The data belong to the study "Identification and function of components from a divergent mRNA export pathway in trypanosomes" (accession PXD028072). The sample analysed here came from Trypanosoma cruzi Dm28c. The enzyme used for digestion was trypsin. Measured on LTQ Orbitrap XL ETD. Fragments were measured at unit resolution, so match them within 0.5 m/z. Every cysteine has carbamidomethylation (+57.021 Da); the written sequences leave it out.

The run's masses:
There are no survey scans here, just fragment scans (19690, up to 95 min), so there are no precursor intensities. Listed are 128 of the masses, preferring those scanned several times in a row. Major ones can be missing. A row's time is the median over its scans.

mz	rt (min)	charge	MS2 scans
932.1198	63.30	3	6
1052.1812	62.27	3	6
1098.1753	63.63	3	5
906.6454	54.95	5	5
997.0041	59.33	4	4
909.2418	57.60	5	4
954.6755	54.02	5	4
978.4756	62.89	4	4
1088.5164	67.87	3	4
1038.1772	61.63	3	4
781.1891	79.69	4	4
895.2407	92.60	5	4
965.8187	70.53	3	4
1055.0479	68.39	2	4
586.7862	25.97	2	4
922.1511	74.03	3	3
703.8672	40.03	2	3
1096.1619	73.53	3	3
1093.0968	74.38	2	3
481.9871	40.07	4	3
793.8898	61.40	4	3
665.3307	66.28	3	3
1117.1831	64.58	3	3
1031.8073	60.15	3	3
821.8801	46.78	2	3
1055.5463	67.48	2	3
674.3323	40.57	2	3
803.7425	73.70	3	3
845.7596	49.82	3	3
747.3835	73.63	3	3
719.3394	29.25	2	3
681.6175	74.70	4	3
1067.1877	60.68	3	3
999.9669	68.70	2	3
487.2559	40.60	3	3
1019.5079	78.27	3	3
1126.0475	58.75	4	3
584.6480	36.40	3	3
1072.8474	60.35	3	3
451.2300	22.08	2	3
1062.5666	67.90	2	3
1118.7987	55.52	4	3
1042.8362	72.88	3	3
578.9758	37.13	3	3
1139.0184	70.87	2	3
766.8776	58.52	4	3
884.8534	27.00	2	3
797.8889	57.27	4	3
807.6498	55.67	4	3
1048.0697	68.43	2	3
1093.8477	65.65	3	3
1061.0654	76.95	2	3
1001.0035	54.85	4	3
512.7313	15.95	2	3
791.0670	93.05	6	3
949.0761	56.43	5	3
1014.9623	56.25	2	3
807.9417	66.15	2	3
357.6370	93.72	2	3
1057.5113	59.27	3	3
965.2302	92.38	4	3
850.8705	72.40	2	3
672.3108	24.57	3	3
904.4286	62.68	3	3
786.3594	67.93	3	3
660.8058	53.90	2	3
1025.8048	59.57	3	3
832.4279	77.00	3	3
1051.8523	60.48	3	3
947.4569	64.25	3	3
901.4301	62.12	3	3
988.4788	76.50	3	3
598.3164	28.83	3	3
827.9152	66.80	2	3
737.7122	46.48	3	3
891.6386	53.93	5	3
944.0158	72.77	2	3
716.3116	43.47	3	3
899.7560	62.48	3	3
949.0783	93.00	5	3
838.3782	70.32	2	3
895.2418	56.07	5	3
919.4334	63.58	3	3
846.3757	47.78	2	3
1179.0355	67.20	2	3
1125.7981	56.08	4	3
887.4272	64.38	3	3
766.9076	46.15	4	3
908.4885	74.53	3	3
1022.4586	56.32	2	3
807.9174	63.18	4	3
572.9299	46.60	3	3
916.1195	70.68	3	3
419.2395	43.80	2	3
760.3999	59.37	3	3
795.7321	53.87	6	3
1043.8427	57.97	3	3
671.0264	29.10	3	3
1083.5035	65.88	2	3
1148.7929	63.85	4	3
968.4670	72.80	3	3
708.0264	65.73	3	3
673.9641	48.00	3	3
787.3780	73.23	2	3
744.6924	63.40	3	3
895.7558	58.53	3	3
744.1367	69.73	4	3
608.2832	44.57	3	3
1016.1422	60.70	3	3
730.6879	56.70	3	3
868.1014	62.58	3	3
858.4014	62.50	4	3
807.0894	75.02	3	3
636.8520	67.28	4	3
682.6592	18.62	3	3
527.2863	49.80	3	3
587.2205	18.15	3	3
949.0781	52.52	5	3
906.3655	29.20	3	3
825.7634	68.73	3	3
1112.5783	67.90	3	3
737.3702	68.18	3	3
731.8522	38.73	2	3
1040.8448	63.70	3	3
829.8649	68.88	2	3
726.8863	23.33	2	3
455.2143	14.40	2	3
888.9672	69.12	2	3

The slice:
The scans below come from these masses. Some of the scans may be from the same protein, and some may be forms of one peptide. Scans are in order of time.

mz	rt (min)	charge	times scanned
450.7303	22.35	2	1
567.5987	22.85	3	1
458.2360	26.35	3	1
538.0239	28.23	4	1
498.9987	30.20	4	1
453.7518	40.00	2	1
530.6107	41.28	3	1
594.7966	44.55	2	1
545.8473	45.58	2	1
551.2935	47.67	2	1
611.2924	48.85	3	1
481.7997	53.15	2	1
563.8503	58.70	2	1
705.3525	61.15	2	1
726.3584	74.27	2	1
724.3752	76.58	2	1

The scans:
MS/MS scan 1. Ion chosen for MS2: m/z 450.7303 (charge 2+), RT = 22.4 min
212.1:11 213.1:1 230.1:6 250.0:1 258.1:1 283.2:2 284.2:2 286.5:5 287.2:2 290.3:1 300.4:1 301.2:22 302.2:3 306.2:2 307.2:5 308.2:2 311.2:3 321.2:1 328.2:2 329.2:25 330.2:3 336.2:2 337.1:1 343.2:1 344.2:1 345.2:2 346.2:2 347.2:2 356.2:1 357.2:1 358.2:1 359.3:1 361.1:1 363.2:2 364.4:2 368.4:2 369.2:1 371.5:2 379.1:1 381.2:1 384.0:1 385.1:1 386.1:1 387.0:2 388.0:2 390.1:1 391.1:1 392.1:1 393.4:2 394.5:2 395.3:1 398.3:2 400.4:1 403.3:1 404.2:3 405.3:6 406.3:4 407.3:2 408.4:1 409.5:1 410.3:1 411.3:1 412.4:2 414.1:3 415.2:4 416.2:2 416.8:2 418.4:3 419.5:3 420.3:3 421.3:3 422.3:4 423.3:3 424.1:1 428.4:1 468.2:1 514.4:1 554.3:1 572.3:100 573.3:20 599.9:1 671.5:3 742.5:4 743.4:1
Labelled peaks: y3 347.2 | y5 572.3 | y6 671.5 | y7 742.5 | y8++ 415.2 | b3 230.1 | b4 329.2 | b3-H2O 212.1 | b4-H2O 311.2 | a4 301.2 | y5 13C 573.3 | y7 13C 743.4
Best match: ASAVPQGDR
Posterior probability: 99%

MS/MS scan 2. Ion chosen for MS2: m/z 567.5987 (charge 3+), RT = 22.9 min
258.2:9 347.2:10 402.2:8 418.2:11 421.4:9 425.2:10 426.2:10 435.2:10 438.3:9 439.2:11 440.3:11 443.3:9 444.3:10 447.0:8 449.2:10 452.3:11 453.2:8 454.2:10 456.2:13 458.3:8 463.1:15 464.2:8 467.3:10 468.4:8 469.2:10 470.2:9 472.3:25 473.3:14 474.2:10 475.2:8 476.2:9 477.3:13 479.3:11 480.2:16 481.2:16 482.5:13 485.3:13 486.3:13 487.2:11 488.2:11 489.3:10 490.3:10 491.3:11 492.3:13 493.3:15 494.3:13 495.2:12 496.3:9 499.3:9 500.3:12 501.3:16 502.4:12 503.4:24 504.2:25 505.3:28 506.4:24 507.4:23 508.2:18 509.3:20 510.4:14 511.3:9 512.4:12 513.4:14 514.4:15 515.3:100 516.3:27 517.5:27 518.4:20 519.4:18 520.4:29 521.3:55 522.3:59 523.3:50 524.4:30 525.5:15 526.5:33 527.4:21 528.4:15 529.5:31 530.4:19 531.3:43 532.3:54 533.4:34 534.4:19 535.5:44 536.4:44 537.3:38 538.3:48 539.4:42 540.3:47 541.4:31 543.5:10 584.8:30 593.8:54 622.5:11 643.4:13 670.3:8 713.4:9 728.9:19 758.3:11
Labelled peaks: y3 347.2 | y4 418.2 | y5 515.3 | y6 643.4 | y7 758.3 | b4 454.2 | b6 670.3 | b9++ 472.3 | b11++ 593.8 | b14++ 713.4
Best match: ARPESEGDTDQPAATR
Posterior probability: 95%

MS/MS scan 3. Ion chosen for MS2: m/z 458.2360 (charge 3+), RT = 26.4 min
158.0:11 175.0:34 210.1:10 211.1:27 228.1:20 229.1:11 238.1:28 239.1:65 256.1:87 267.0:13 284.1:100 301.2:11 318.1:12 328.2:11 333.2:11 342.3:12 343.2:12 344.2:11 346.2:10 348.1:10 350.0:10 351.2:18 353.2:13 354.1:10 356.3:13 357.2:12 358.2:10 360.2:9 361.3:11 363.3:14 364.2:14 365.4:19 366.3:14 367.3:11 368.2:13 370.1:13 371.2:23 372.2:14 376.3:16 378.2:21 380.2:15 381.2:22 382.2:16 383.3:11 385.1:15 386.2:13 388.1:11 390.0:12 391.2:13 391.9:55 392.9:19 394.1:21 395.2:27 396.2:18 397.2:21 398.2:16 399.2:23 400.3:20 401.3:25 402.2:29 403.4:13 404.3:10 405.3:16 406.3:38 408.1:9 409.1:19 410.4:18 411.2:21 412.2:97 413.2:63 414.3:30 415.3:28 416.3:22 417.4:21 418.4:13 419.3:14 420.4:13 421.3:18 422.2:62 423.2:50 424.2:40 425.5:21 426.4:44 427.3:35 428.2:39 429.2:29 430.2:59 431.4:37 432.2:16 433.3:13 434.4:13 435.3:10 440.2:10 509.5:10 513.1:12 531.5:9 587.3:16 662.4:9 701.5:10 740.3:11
Labelled peaks: nothing assigned
Best match: unknown

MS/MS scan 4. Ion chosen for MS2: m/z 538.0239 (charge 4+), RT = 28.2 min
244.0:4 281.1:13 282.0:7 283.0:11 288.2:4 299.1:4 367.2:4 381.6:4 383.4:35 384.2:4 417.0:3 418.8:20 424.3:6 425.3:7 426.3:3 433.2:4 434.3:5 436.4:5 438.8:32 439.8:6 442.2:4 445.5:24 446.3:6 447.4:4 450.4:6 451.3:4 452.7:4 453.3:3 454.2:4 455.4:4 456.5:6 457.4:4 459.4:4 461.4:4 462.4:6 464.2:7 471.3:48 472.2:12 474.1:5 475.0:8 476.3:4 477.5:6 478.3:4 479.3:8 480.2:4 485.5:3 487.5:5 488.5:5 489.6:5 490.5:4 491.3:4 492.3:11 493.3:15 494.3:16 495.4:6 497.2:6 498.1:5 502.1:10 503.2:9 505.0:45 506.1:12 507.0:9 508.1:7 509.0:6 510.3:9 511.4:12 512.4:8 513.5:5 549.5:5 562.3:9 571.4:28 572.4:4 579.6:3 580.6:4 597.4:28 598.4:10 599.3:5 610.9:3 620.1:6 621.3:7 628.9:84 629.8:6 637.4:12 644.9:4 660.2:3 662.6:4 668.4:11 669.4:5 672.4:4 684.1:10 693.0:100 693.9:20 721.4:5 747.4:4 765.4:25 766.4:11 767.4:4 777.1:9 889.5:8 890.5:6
Labelled peaks: y2 288.2 | y3 425.3 | y5 597.4 | y6 668.4 | y7 765.4 | y7++ 383.4 | y9++ 505.0 | b8++ 471.3 | b10++ 571.4 | b11++ 628.9 | b12++ 693.0 | b14++ 777.1 | b10-H2O++ 562.3 | y5 13C 598.4 | y6 13C 669.4 | y7 13C 766.4
Best match: RARPESEDVTDQPAATHIR
Posterior probability: 99%

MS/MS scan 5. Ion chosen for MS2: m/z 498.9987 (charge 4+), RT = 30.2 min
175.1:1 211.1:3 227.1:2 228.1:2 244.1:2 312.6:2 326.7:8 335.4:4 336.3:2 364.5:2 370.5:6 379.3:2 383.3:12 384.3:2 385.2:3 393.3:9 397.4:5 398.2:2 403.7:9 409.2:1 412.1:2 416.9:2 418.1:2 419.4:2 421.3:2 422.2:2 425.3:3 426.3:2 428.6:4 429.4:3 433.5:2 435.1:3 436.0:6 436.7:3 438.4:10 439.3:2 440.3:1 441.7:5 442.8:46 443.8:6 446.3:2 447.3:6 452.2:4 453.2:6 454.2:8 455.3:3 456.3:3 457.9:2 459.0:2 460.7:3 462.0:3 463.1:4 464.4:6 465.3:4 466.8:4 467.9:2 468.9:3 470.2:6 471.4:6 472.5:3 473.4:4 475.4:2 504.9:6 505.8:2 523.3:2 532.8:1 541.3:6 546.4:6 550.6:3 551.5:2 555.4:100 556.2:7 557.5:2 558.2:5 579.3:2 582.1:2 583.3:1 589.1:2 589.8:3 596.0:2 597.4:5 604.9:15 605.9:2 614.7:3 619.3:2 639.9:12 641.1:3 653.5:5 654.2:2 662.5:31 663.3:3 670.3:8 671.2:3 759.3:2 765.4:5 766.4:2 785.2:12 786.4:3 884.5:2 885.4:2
Compared with scan 4, this peptide measures about 156.10 Da lighter. The peaks in common include that scan's y3, y5, y7 and y7++. Moved by the same mass, divided by the ion's charge: scan 4's b8++ to 393.3 (b7++ here).
Labelled peaks: y3 425.3 | y5 597.4 | y7 765.4 | y7++ 383.3 | y10++ 555.4 | y11++ 604.9 | y11+++ 403.7 | y12++ 662.5 | b2 228.1 | b4 454.2 | b5 541.3 | b6 670.3 | b7 785.2 | b7++ 393.3 | b8++ 442.8 | b6 13C 671.2 | y7 13C 766.4 | b7 13C 786.4
Best match: ARPESEDVTDQPAATHIR
Posterior probability: 99%

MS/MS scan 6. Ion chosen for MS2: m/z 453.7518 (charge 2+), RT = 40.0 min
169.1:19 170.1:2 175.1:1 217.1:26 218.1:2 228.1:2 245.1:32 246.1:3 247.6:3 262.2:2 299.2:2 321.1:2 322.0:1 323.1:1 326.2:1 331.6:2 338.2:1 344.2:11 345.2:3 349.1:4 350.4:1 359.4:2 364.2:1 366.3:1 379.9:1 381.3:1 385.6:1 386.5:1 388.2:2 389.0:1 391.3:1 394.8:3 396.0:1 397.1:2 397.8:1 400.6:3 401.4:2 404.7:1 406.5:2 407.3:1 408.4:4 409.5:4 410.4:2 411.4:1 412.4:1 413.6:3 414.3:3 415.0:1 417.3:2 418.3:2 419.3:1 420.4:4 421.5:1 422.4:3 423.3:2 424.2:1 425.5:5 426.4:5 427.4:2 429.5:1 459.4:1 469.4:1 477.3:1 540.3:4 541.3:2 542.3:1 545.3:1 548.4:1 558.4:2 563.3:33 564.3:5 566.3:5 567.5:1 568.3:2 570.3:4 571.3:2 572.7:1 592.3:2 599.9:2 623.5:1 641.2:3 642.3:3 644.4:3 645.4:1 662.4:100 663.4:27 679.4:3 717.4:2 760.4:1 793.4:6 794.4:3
Labelled peaks: y3 349.1 | y5 563.3 | y6 662.4 | y7 793.4 | b2 245.1 | b3 344.2 | b5 558.4 | y6-H2O 644.4 | b5-H2O 540.3 | a2 217.1 | y5 13C 564.3 | y6 13C 663.4 | y7 13C 794.4
Best match: LMVLTSDK
Posterior probability: 99%

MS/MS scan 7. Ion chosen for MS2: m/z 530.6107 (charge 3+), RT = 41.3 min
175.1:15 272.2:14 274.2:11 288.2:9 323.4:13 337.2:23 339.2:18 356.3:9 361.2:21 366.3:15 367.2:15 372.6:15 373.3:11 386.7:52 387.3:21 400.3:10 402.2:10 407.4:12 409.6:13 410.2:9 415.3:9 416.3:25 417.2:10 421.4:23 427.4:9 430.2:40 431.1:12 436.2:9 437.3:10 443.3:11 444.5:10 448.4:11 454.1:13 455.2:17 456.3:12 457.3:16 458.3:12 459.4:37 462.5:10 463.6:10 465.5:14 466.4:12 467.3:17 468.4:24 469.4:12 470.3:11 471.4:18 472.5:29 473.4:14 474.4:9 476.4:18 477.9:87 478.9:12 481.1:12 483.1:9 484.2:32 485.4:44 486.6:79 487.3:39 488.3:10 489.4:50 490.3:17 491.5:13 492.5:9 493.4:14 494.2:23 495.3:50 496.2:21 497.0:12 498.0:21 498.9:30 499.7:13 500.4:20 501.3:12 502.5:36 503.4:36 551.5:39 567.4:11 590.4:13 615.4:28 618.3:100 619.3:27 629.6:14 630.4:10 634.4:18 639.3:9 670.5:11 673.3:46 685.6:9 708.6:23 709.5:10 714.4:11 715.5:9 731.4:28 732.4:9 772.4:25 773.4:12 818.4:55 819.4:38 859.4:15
Labelled peaks: y1 175.1 | y2 361.2 | y3 489.4 | y4 618.3 | y5 731.4 | y6 818.4 | y7++ 459.4 | y11++ 670.5 | b6 673.3 | b6++ 337.2 | b7 772.4 | b7++ 386.7 | b8 859.4 | b8++ 430.2 | b10++ 551.5 | b11++ 615.4 | b12++ 708.6 | y3 13C 490.3 | y4 13C 619.3 | y5 13C 732.4 | b7 13C 773.4
Best match: LHHEGVVSLEQWR
Posterior probability: 98%

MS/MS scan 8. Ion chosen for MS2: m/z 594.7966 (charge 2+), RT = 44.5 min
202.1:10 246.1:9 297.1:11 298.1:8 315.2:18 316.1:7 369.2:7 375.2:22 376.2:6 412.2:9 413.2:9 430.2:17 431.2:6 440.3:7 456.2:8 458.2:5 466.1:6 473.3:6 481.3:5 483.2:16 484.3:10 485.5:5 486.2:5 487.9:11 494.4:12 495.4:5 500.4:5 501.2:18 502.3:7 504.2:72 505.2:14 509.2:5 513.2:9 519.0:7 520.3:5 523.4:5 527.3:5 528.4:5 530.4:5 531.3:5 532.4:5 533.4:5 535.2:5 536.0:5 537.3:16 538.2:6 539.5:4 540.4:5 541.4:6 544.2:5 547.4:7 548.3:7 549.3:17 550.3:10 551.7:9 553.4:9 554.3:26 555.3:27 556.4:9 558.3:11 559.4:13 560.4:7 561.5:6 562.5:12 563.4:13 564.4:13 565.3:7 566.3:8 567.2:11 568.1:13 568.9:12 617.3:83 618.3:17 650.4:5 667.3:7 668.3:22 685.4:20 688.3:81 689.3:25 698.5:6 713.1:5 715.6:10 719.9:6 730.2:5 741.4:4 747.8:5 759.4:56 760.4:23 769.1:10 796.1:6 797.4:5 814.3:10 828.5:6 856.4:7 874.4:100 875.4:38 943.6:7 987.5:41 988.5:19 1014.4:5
Labelled peaks: y2 246.1 | y3 375.2 | y4 504.2 | y5 617.3 | y6 688.3 | y7 759.4 | y8 874.4 | y9 987.5 | y9++ 494.4 | b2 202.1 | b3 315.2 | b4 430.2 | b5 501.2 | b7 685.4 | b8 814.3 | b9 943.6 | b10 1014.4 | y4-H2O 486.2 | y7-H2O 741.4 | y8-H2O 856.4 | b3-H2O 297.1 | b4-H2O 412.2 | b5-H2O 483.2 | b6-H2O 554.3 | b6-NH3 555.3 | b7-H2O 667.3 | b7-NH3 668.3 | b8-NH3 797.4 | a5 473.3 | y3 13C 376.2 | b4 13C 431.2 | b5 13C 502.3 | y4 13C 505.2 | b6-NH3 13C 556.4 | y5 13C 618.3 | y6 13C 689.3 | y7 13C 760.4 | y8 13C 875.4 | y9 13C 988.5
Best match: NSLDAALEEAR
Posterior probability: 99%

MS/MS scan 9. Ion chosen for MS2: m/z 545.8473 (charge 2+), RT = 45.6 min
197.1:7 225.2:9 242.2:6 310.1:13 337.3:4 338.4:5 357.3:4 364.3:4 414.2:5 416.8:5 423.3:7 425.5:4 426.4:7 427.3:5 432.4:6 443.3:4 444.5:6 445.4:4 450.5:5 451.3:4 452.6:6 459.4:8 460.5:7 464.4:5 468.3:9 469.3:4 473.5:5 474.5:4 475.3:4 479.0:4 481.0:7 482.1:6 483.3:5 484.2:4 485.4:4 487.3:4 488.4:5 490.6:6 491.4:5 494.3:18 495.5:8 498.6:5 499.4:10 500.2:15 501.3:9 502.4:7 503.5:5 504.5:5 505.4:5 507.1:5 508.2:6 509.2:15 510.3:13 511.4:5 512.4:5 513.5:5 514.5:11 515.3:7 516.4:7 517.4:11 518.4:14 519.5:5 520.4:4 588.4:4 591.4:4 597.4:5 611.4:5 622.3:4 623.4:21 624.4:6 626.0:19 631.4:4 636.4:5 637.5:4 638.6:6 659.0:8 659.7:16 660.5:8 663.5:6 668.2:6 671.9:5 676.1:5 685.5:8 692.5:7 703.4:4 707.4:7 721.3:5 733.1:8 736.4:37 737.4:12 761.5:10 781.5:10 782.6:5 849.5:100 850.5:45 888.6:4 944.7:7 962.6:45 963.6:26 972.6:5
Labelled peaks: y2 310.1 | y3 423.3 | y4 494.3 | y5 623.4 | y6 736.4 | y7 849.5 | y8 962.6 | b2 242.2 | b4 468.3 | b5 597.4 | b7 781.5 | b2-NH3 225.2 | b3-H2O 337.3 | b4 13C 469.3 | y5 13C 624.4 | y6 13C 737.4 | b7 13C 782.6 | y7 13C 850.5 | y8 13C 963.6
Best match: KILLEAIYK
Posterior probability: 85%
Other contenders: KIILEAIYK, 15%
Leucine and isoleucine cannot be told apart here.

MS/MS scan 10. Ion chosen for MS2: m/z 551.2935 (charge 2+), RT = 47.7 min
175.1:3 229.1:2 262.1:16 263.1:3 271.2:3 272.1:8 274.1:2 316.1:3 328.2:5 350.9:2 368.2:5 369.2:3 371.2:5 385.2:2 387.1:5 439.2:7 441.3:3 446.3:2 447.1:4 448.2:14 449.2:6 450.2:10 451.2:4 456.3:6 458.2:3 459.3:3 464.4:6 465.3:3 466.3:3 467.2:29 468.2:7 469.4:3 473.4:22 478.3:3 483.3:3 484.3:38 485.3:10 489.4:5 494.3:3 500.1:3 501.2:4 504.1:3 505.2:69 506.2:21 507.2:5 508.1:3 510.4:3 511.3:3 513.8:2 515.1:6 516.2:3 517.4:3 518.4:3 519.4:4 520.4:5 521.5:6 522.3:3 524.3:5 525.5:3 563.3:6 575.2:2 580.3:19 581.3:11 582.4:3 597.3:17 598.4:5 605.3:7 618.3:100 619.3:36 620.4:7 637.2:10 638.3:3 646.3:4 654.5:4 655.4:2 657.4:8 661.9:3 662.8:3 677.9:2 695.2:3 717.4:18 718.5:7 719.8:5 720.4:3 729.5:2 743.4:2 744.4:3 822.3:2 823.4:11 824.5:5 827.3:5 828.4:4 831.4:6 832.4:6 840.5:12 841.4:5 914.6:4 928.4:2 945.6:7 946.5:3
Labelled peaks: y1 175.1 | y2 262.1 | y3 448.2 | y4 505.2 | y5 618.3 | y6 717.4 | y7 831.4 | y8 945.6 | y8++ 473.4 | b4 385.2 | b5 484.3 | b6 597.3 | b8 840.5 | b4-NH3 368.2 | b5-NH3 467.2 | b6-NH3 580.3 | b8-NH3 823.4 | b5-NH3 13C 468.2 | b5 13C 485.3 | y4 13C 506.2 | b6 13C 598.4 | y5 13C 619.3 | y6 13C 718.5 | b8-NH3 13C 824.5 | b8 13C 841.4 | y8 13C 946.5
Best match: GVNNVLGWSR
Posterior probability: 99%

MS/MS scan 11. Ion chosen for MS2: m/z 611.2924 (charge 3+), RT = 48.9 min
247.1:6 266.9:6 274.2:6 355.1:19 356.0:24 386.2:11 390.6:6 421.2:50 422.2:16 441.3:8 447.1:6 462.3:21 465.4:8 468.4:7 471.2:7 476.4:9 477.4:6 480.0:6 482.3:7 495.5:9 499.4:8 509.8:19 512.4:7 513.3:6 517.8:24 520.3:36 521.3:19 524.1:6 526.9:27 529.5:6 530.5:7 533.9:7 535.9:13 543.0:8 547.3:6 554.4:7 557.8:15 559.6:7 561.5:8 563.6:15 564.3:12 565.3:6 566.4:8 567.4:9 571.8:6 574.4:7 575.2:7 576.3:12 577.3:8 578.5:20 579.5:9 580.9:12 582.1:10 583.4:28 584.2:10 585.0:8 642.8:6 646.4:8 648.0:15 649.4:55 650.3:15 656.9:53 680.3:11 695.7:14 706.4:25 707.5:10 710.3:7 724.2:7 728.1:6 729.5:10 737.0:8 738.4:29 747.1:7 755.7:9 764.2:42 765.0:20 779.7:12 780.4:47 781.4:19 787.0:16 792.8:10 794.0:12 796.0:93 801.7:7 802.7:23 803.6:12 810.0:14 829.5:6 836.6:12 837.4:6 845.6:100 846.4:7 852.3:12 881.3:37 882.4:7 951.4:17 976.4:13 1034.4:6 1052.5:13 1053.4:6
Labelled peaks: y2 274.2 | y3 421.2 | y4 520.3 | y5 649.4 | y6 780.4 | y7++ 441.3 | y13++ 796.0 | y14++ 845.6 | b8 852.3 | b9 951.4 | b9++ 476.4 | b10 1052.5 | b10++ 526.9 | b12++ 656.9 | b13++ 706.4 | b14++ 779.7 | b15++ 829.5 | b10-H2O 1034.4 | b10-H2O++ 517.8 | b7 or y12++ 738.4 | y15++ or y7 881.3 | y3 13C 422.2 | y5 13C 650.3 | y6 13C 781.4 | b10 13C 1053.4
Best match: AAVDEDHNVTMEVFVR
Posterior probability: 99%

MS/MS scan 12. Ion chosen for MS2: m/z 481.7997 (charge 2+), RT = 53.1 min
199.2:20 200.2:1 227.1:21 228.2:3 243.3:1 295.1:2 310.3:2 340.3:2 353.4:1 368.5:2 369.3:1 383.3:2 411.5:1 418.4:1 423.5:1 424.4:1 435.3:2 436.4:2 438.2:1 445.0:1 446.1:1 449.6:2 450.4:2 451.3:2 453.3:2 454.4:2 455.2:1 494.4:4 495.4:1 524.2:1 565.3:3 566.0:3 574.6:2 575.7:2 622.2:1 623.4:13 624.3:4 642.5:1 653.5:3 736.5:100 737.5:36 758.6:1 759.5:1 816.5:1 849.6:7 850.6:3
Relative to scan 9, the neutral mass is about 128.10 Da lighter. Shared peaks include that scan's y2, y4, y5, y6 and y7. Shifted by that mass: scan 9's b4 to 340.3 (b3 here), b7 to 653.5 (b6 here).
Labelled peaks: y2 310.3 | y4 494.4 | y5 623.4 | y6 736.5 | y7 849.6 | b2 227.1 | b3 340.3 | b6 653.5 | a2 199.2 | y4 13C 495.4 | y5 13C 624.3 | y6 13C 737.5 | y7 13C 850.6
Best match: ILLEAIYK
Posterior probability: 85%
Other contenders: IILEAIYK, 15%
Leucine and isoleucine cannot be told apart here.

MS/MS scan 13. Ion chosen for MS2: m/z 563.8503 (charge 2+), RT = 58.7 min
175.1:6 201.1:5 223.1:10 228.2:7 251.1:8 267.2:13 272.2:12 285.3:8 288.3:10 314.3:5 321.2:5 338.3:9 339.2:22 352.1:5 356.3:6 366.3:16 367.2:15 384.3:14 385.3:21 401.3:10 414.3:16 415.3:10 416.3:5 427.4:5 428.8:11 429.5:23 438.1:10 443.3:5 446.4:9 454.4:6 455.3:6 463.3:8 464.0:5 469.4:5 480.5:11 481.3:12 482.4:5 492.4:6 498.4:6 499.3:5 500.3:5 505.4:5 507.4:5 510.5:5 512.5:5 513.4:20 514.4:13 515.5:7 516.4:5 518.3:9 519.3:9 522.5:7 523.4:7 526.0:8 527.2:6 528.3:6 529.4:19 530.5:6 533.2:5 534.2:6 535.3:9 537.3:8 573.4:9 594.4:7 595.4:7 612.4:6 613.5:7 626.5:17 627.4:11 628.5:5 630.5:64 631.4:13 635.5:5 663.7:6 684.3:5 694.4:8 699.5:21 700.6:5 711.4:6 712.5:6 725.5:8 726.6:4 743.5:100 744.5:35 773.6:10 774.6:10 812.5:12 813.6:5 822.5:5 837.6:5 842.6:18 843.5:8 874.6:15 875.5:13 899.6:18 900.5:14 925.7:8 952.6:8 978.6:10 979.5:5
Labelled peaks: y1 175.1 | y2 288.3 | y3 401.3 | y4 529.4 | y5 630.5 | y6 743.5 | y7 842.6 | y8 899.6 | b2 228.2 | b3 285.3 | b4 384.3 | b9 952.6 | y4-NH3 512.5 | y5-H2O 612.4 | y6-H2O 725.5 | b3-H2O 267.2 | b4-H2O 366.3 | b8-NH3 822.5 | a4 356.3 | y4 13C 530.5 | y5 13C 631.4 | y6 13C 744.5 | y7 13C 843.5
Best match: LNGVLTQLLR
Posterior probability: 90%
Other contenders: LNGVLTQILR, 10%
Leucine and isoleucine cannot be told apart here.

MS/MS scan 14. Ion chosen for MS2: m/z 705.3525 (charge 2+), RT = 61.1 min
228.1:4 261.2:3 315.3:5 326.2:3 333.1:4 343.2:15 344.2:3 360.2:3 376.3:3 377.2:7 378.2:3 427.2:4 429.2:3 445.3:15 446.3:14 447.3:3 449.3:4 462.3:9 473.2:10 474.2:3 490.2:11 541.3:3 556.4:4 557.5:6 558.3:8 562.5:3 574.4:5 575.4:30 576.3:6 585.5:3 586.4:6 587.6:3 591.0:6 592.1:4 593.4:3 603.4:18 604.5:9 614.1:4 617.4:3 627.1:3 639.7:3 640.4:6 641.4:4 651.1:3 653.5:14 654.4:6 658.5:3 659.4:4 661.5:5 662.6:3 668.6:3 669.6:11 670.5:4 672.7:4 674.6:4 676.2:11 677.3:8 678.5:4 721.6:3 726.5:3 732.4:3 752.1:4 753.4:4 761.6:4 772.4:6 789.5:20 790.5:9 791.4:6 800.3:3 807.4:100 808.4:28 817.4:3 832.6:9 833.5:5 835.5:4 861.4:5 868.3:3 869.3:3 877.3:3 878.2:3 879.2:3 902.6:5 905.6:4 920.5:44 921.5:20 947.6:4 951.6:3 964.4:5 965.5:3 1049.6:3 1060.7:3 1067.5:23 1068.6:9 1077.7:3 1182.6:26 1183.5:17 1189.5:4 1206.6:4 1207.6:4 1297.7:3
Labelled peaks: y3 333.1 | y4 446.3 | y5 575.4 | y7 807.4 | y8 920.5 | y9 1067.5 | y10 1182.6 | b2 228.1 | b3 343.2 | b4 490.2 | b5 603.4 | b7 835.5 | b8 964.4 | b9 1077.7 | b10 1206.6 | y4-NH3 429.2 | y5-NH3 558.3 | y8-H2O 902.6 | b3-NH3 326.2 | b4-NH3 473.2 | b5-NH3 586.4 | b7-H2O 817.4 | b10-NH3 1189.5 | a4 462.3 | y4 13C 447.3 | b4-NH3 13C 474.2 | y5 13C 576.3 | b5 13C 604.5 | y7 13C 808.4 | y8 13C 921.5 | b8 13C 965.5 | y9 13C 1068.6 | y10 13C 1183.5 | b10 13C 1207.6
Best match: LNDFLTMELEGK
Posterior probability: 98%

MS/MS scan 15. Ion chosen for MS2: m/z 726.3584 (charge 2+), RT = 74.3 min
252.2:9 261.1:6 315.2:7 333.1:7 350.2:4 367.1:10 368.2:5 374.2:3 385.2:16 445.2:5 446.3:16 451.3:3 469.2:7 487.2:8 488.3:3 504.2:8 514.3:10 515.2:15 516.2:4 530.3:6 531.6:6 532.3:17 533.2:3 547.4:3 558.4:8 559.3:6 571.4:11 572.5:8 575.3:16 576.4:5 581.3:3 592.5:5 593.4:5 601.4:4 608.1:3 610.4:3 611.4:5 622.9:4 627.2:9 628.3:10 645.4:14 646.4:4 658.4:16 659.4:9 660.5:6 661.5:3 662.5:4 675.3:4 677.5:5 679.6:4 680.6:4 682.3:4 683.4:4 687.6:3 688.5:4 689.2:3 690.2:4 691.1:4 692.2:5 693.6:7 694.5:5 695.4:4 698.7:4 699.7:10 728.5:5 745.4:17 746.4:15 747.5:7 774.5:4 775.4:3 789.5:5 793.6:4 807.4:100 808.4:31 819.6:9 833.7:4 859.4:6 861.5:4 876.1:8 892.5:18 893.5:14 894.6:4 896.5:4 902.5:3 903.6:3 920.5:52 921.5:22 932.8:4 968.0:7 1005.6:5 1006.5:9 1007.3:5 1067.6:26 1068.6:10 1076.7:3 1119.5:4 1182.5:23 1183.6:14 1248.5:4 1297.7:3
Against scan 14, the neutral mass is about 42.01 Da heavier. Shared peaks include scan 14's y3, y4, y5, y7, y8, y9 and y10. Shifted by that mass: that scan's b3 to 385.2, b4 to 532.3, b5 to 645.4, b8 to 1006.5, b9 to 1119.5.
Labelled peaks: y3 333.1 | y4 446.3 | y5 575.3 | y7 807.4 | y8 920.5 | y9 1067.6 | y10 1182.5 | b3 385.2 | b4 532.3 | b5 645.4 | b8 1006.5 | b9 1119.5 | b10 1248.5 | y3-H2O 315.2 | y5-NH3 558.4 | y8-H2O 902.5 | b2-H2O 252.2 | b3-H2O 367.1 | b4-H2O 514.3 | b4-NH3 515.2 | b5-H2O 627.2 | b5-NH3 628.3 | b7-H2O 859.4 | a4 504.2 | b4-NH3 13C 516.2 | b4 13C 533.2 | y5 13C 576.4 | b5 13C 646.4 | y7 13C 808.4 | y8 13C 921.5 | b8 13C 1007.3 | y9 13C 1068.6 | y10 13C 1183.6
Best match: [Acetyl]-LNDFLTMELEGK
Posterior probability: 85%
Other contenders: something unlisted, 15%

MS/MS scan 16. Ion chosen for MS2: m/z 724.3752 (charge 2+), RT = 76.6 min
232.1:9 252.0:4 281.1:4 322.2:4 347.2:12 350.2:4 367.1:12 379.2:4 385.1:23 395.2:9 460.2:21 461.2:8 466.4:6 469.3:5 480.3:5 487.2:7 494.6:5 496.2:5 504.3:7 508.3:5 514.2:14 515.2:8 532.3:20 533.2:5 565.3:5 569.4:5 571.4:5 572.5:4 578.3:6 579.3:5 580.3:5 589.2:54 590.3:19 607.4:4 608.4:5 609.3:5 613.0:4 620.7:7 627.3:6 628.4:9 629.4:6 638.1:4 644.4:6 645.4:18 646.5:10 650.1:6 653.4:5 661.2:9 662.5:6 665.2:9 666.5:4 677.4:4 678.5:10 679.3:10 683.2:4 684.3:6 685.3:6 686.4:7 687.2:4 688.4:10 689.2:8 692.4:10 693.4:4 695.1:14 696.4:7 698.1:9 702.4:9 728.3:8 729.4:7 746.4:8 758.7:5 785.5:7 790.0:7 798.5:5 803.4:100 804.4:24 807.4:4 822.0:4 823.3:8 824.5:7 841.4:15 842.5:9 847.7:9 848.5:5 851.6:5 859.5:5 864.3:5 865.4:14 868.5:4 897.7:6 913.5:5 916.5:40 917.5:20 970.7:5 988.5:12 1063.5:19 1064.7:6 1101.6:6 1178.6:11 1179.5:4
Labelled peaks: y2 232.1 | y3 347.2 | y4 460.2 | y5 589.2 | y6 702.4 | y7 803.4 | y8 916.5 | y9 1063.5 | y10 1178.6 | b3 385.1 | b5 645.4 | b6 746.4 | b7 859.5 | b8 988.5 | b9 1101.6 | y6-H2O 684.3 | y7-H2O 785.5 | b2-H2O 252.0 | b3-H2O 367.1 | b4-H2O 514.2 | b5-H2O 627.3 | b5-NH3 628.4 | b6-H2O 728.3 | b7-H2O 841.4 | a4 504.3 | b4 or y9++ 532.3 | y4 13C 461.2 | y5 13C 590.3 | b5 13C 646.5 | y7 13C 804.4 | b7-H2O 13C 842.5 | y8 13C 917.5 | y10 13C 1179.5
Best match: [Acetyl]-LNDFLTLELDGR
Posterior probability: 65%
Other contenders: something unlisted, 35%

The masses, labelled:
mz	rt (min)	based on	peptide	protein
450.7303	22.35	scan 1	ASAVPQGDR	Putative retrotransposon hot spot (RHS) protein (A0A2V2UFS7)
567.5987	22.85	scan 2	ARPESEGDTDQPAATR	a variant or close relative of Putative retrotransposon hot spot (RHS) protein (A0A2V2UFS7)
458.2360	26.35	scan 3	unlabelled	-
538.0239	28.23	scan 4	RARPESEDVTDQPAATHIR	Putative retrotransposon hot spot (RHS) protein (A0A2V2UFS7)
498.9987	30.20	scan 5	ARPESEDVTDQPAATHIR	Putative retrotransposon hot spot (RHS) protein (A0A2V2UFS7)
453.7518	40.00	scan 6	LMVLTSDK	Putative retrotransposon hot spot (RHS) protein (A0A2V2UFS7)
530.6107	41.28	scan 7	LHHEGVVSLEQWR	Putative retrotransposon hot spot (RHS) protein (A0A2V2UFS7)
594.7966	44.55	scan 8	NSLDAALEEAR	Putative retrotransposon hot spot (RHS) protein (A0A2V2UFS7)
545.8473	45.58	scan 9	KILLEAIYK	Putative retrotransposon hot spot (RHS) protein (A0A2V2UFS7)
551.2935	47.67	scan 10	GVNNVLGWSR	Putative retrotransposon hot spot (RHS) protein (A0A2V2UFS7)
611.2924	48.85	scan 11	AAVDEDHNVTMEVFVR	Putative retrotransposon hot spot (RHS) protein (A0A2V2UFS7)
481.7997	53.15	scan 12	ILLEAIYK	Putative retrotransposon hot spot (RHS) protein (A0A2V2UFS7)
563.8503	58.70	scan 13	LNGVLTQLLR	Putative retrotransposon hot spot (RHS) protein (A0A2V2UFS7)
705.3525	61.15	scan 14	LNDFLTMELEGK	Putative retrotransposon hot spot (RHS) protein (A0A2V2UFS7)
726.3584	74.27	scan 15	[Acetyl]-LNDFLTMELEGK	Putative retrotransposon hot spot (RHS) protein (A0A2V2UFS7)
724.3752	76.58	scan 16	[Acetyl]-LNDFLTLELDGR (uncertain)	a variant or close relative of Putative retrotransposon hot spot (RHS) protein (A0A2V2UFS7), if the peptide is right

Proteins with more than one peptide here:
- Scans 1, 2, 4, 5, 6, 7, 8, 9, 10, 11, 12, 13, 14 and 15: 13 peptides of Putative retrotransposon hot spot (RHS) protein (C4B63_403g6, A0A2V2UFS7) or of its close relatives. Scan 16 may belong here too.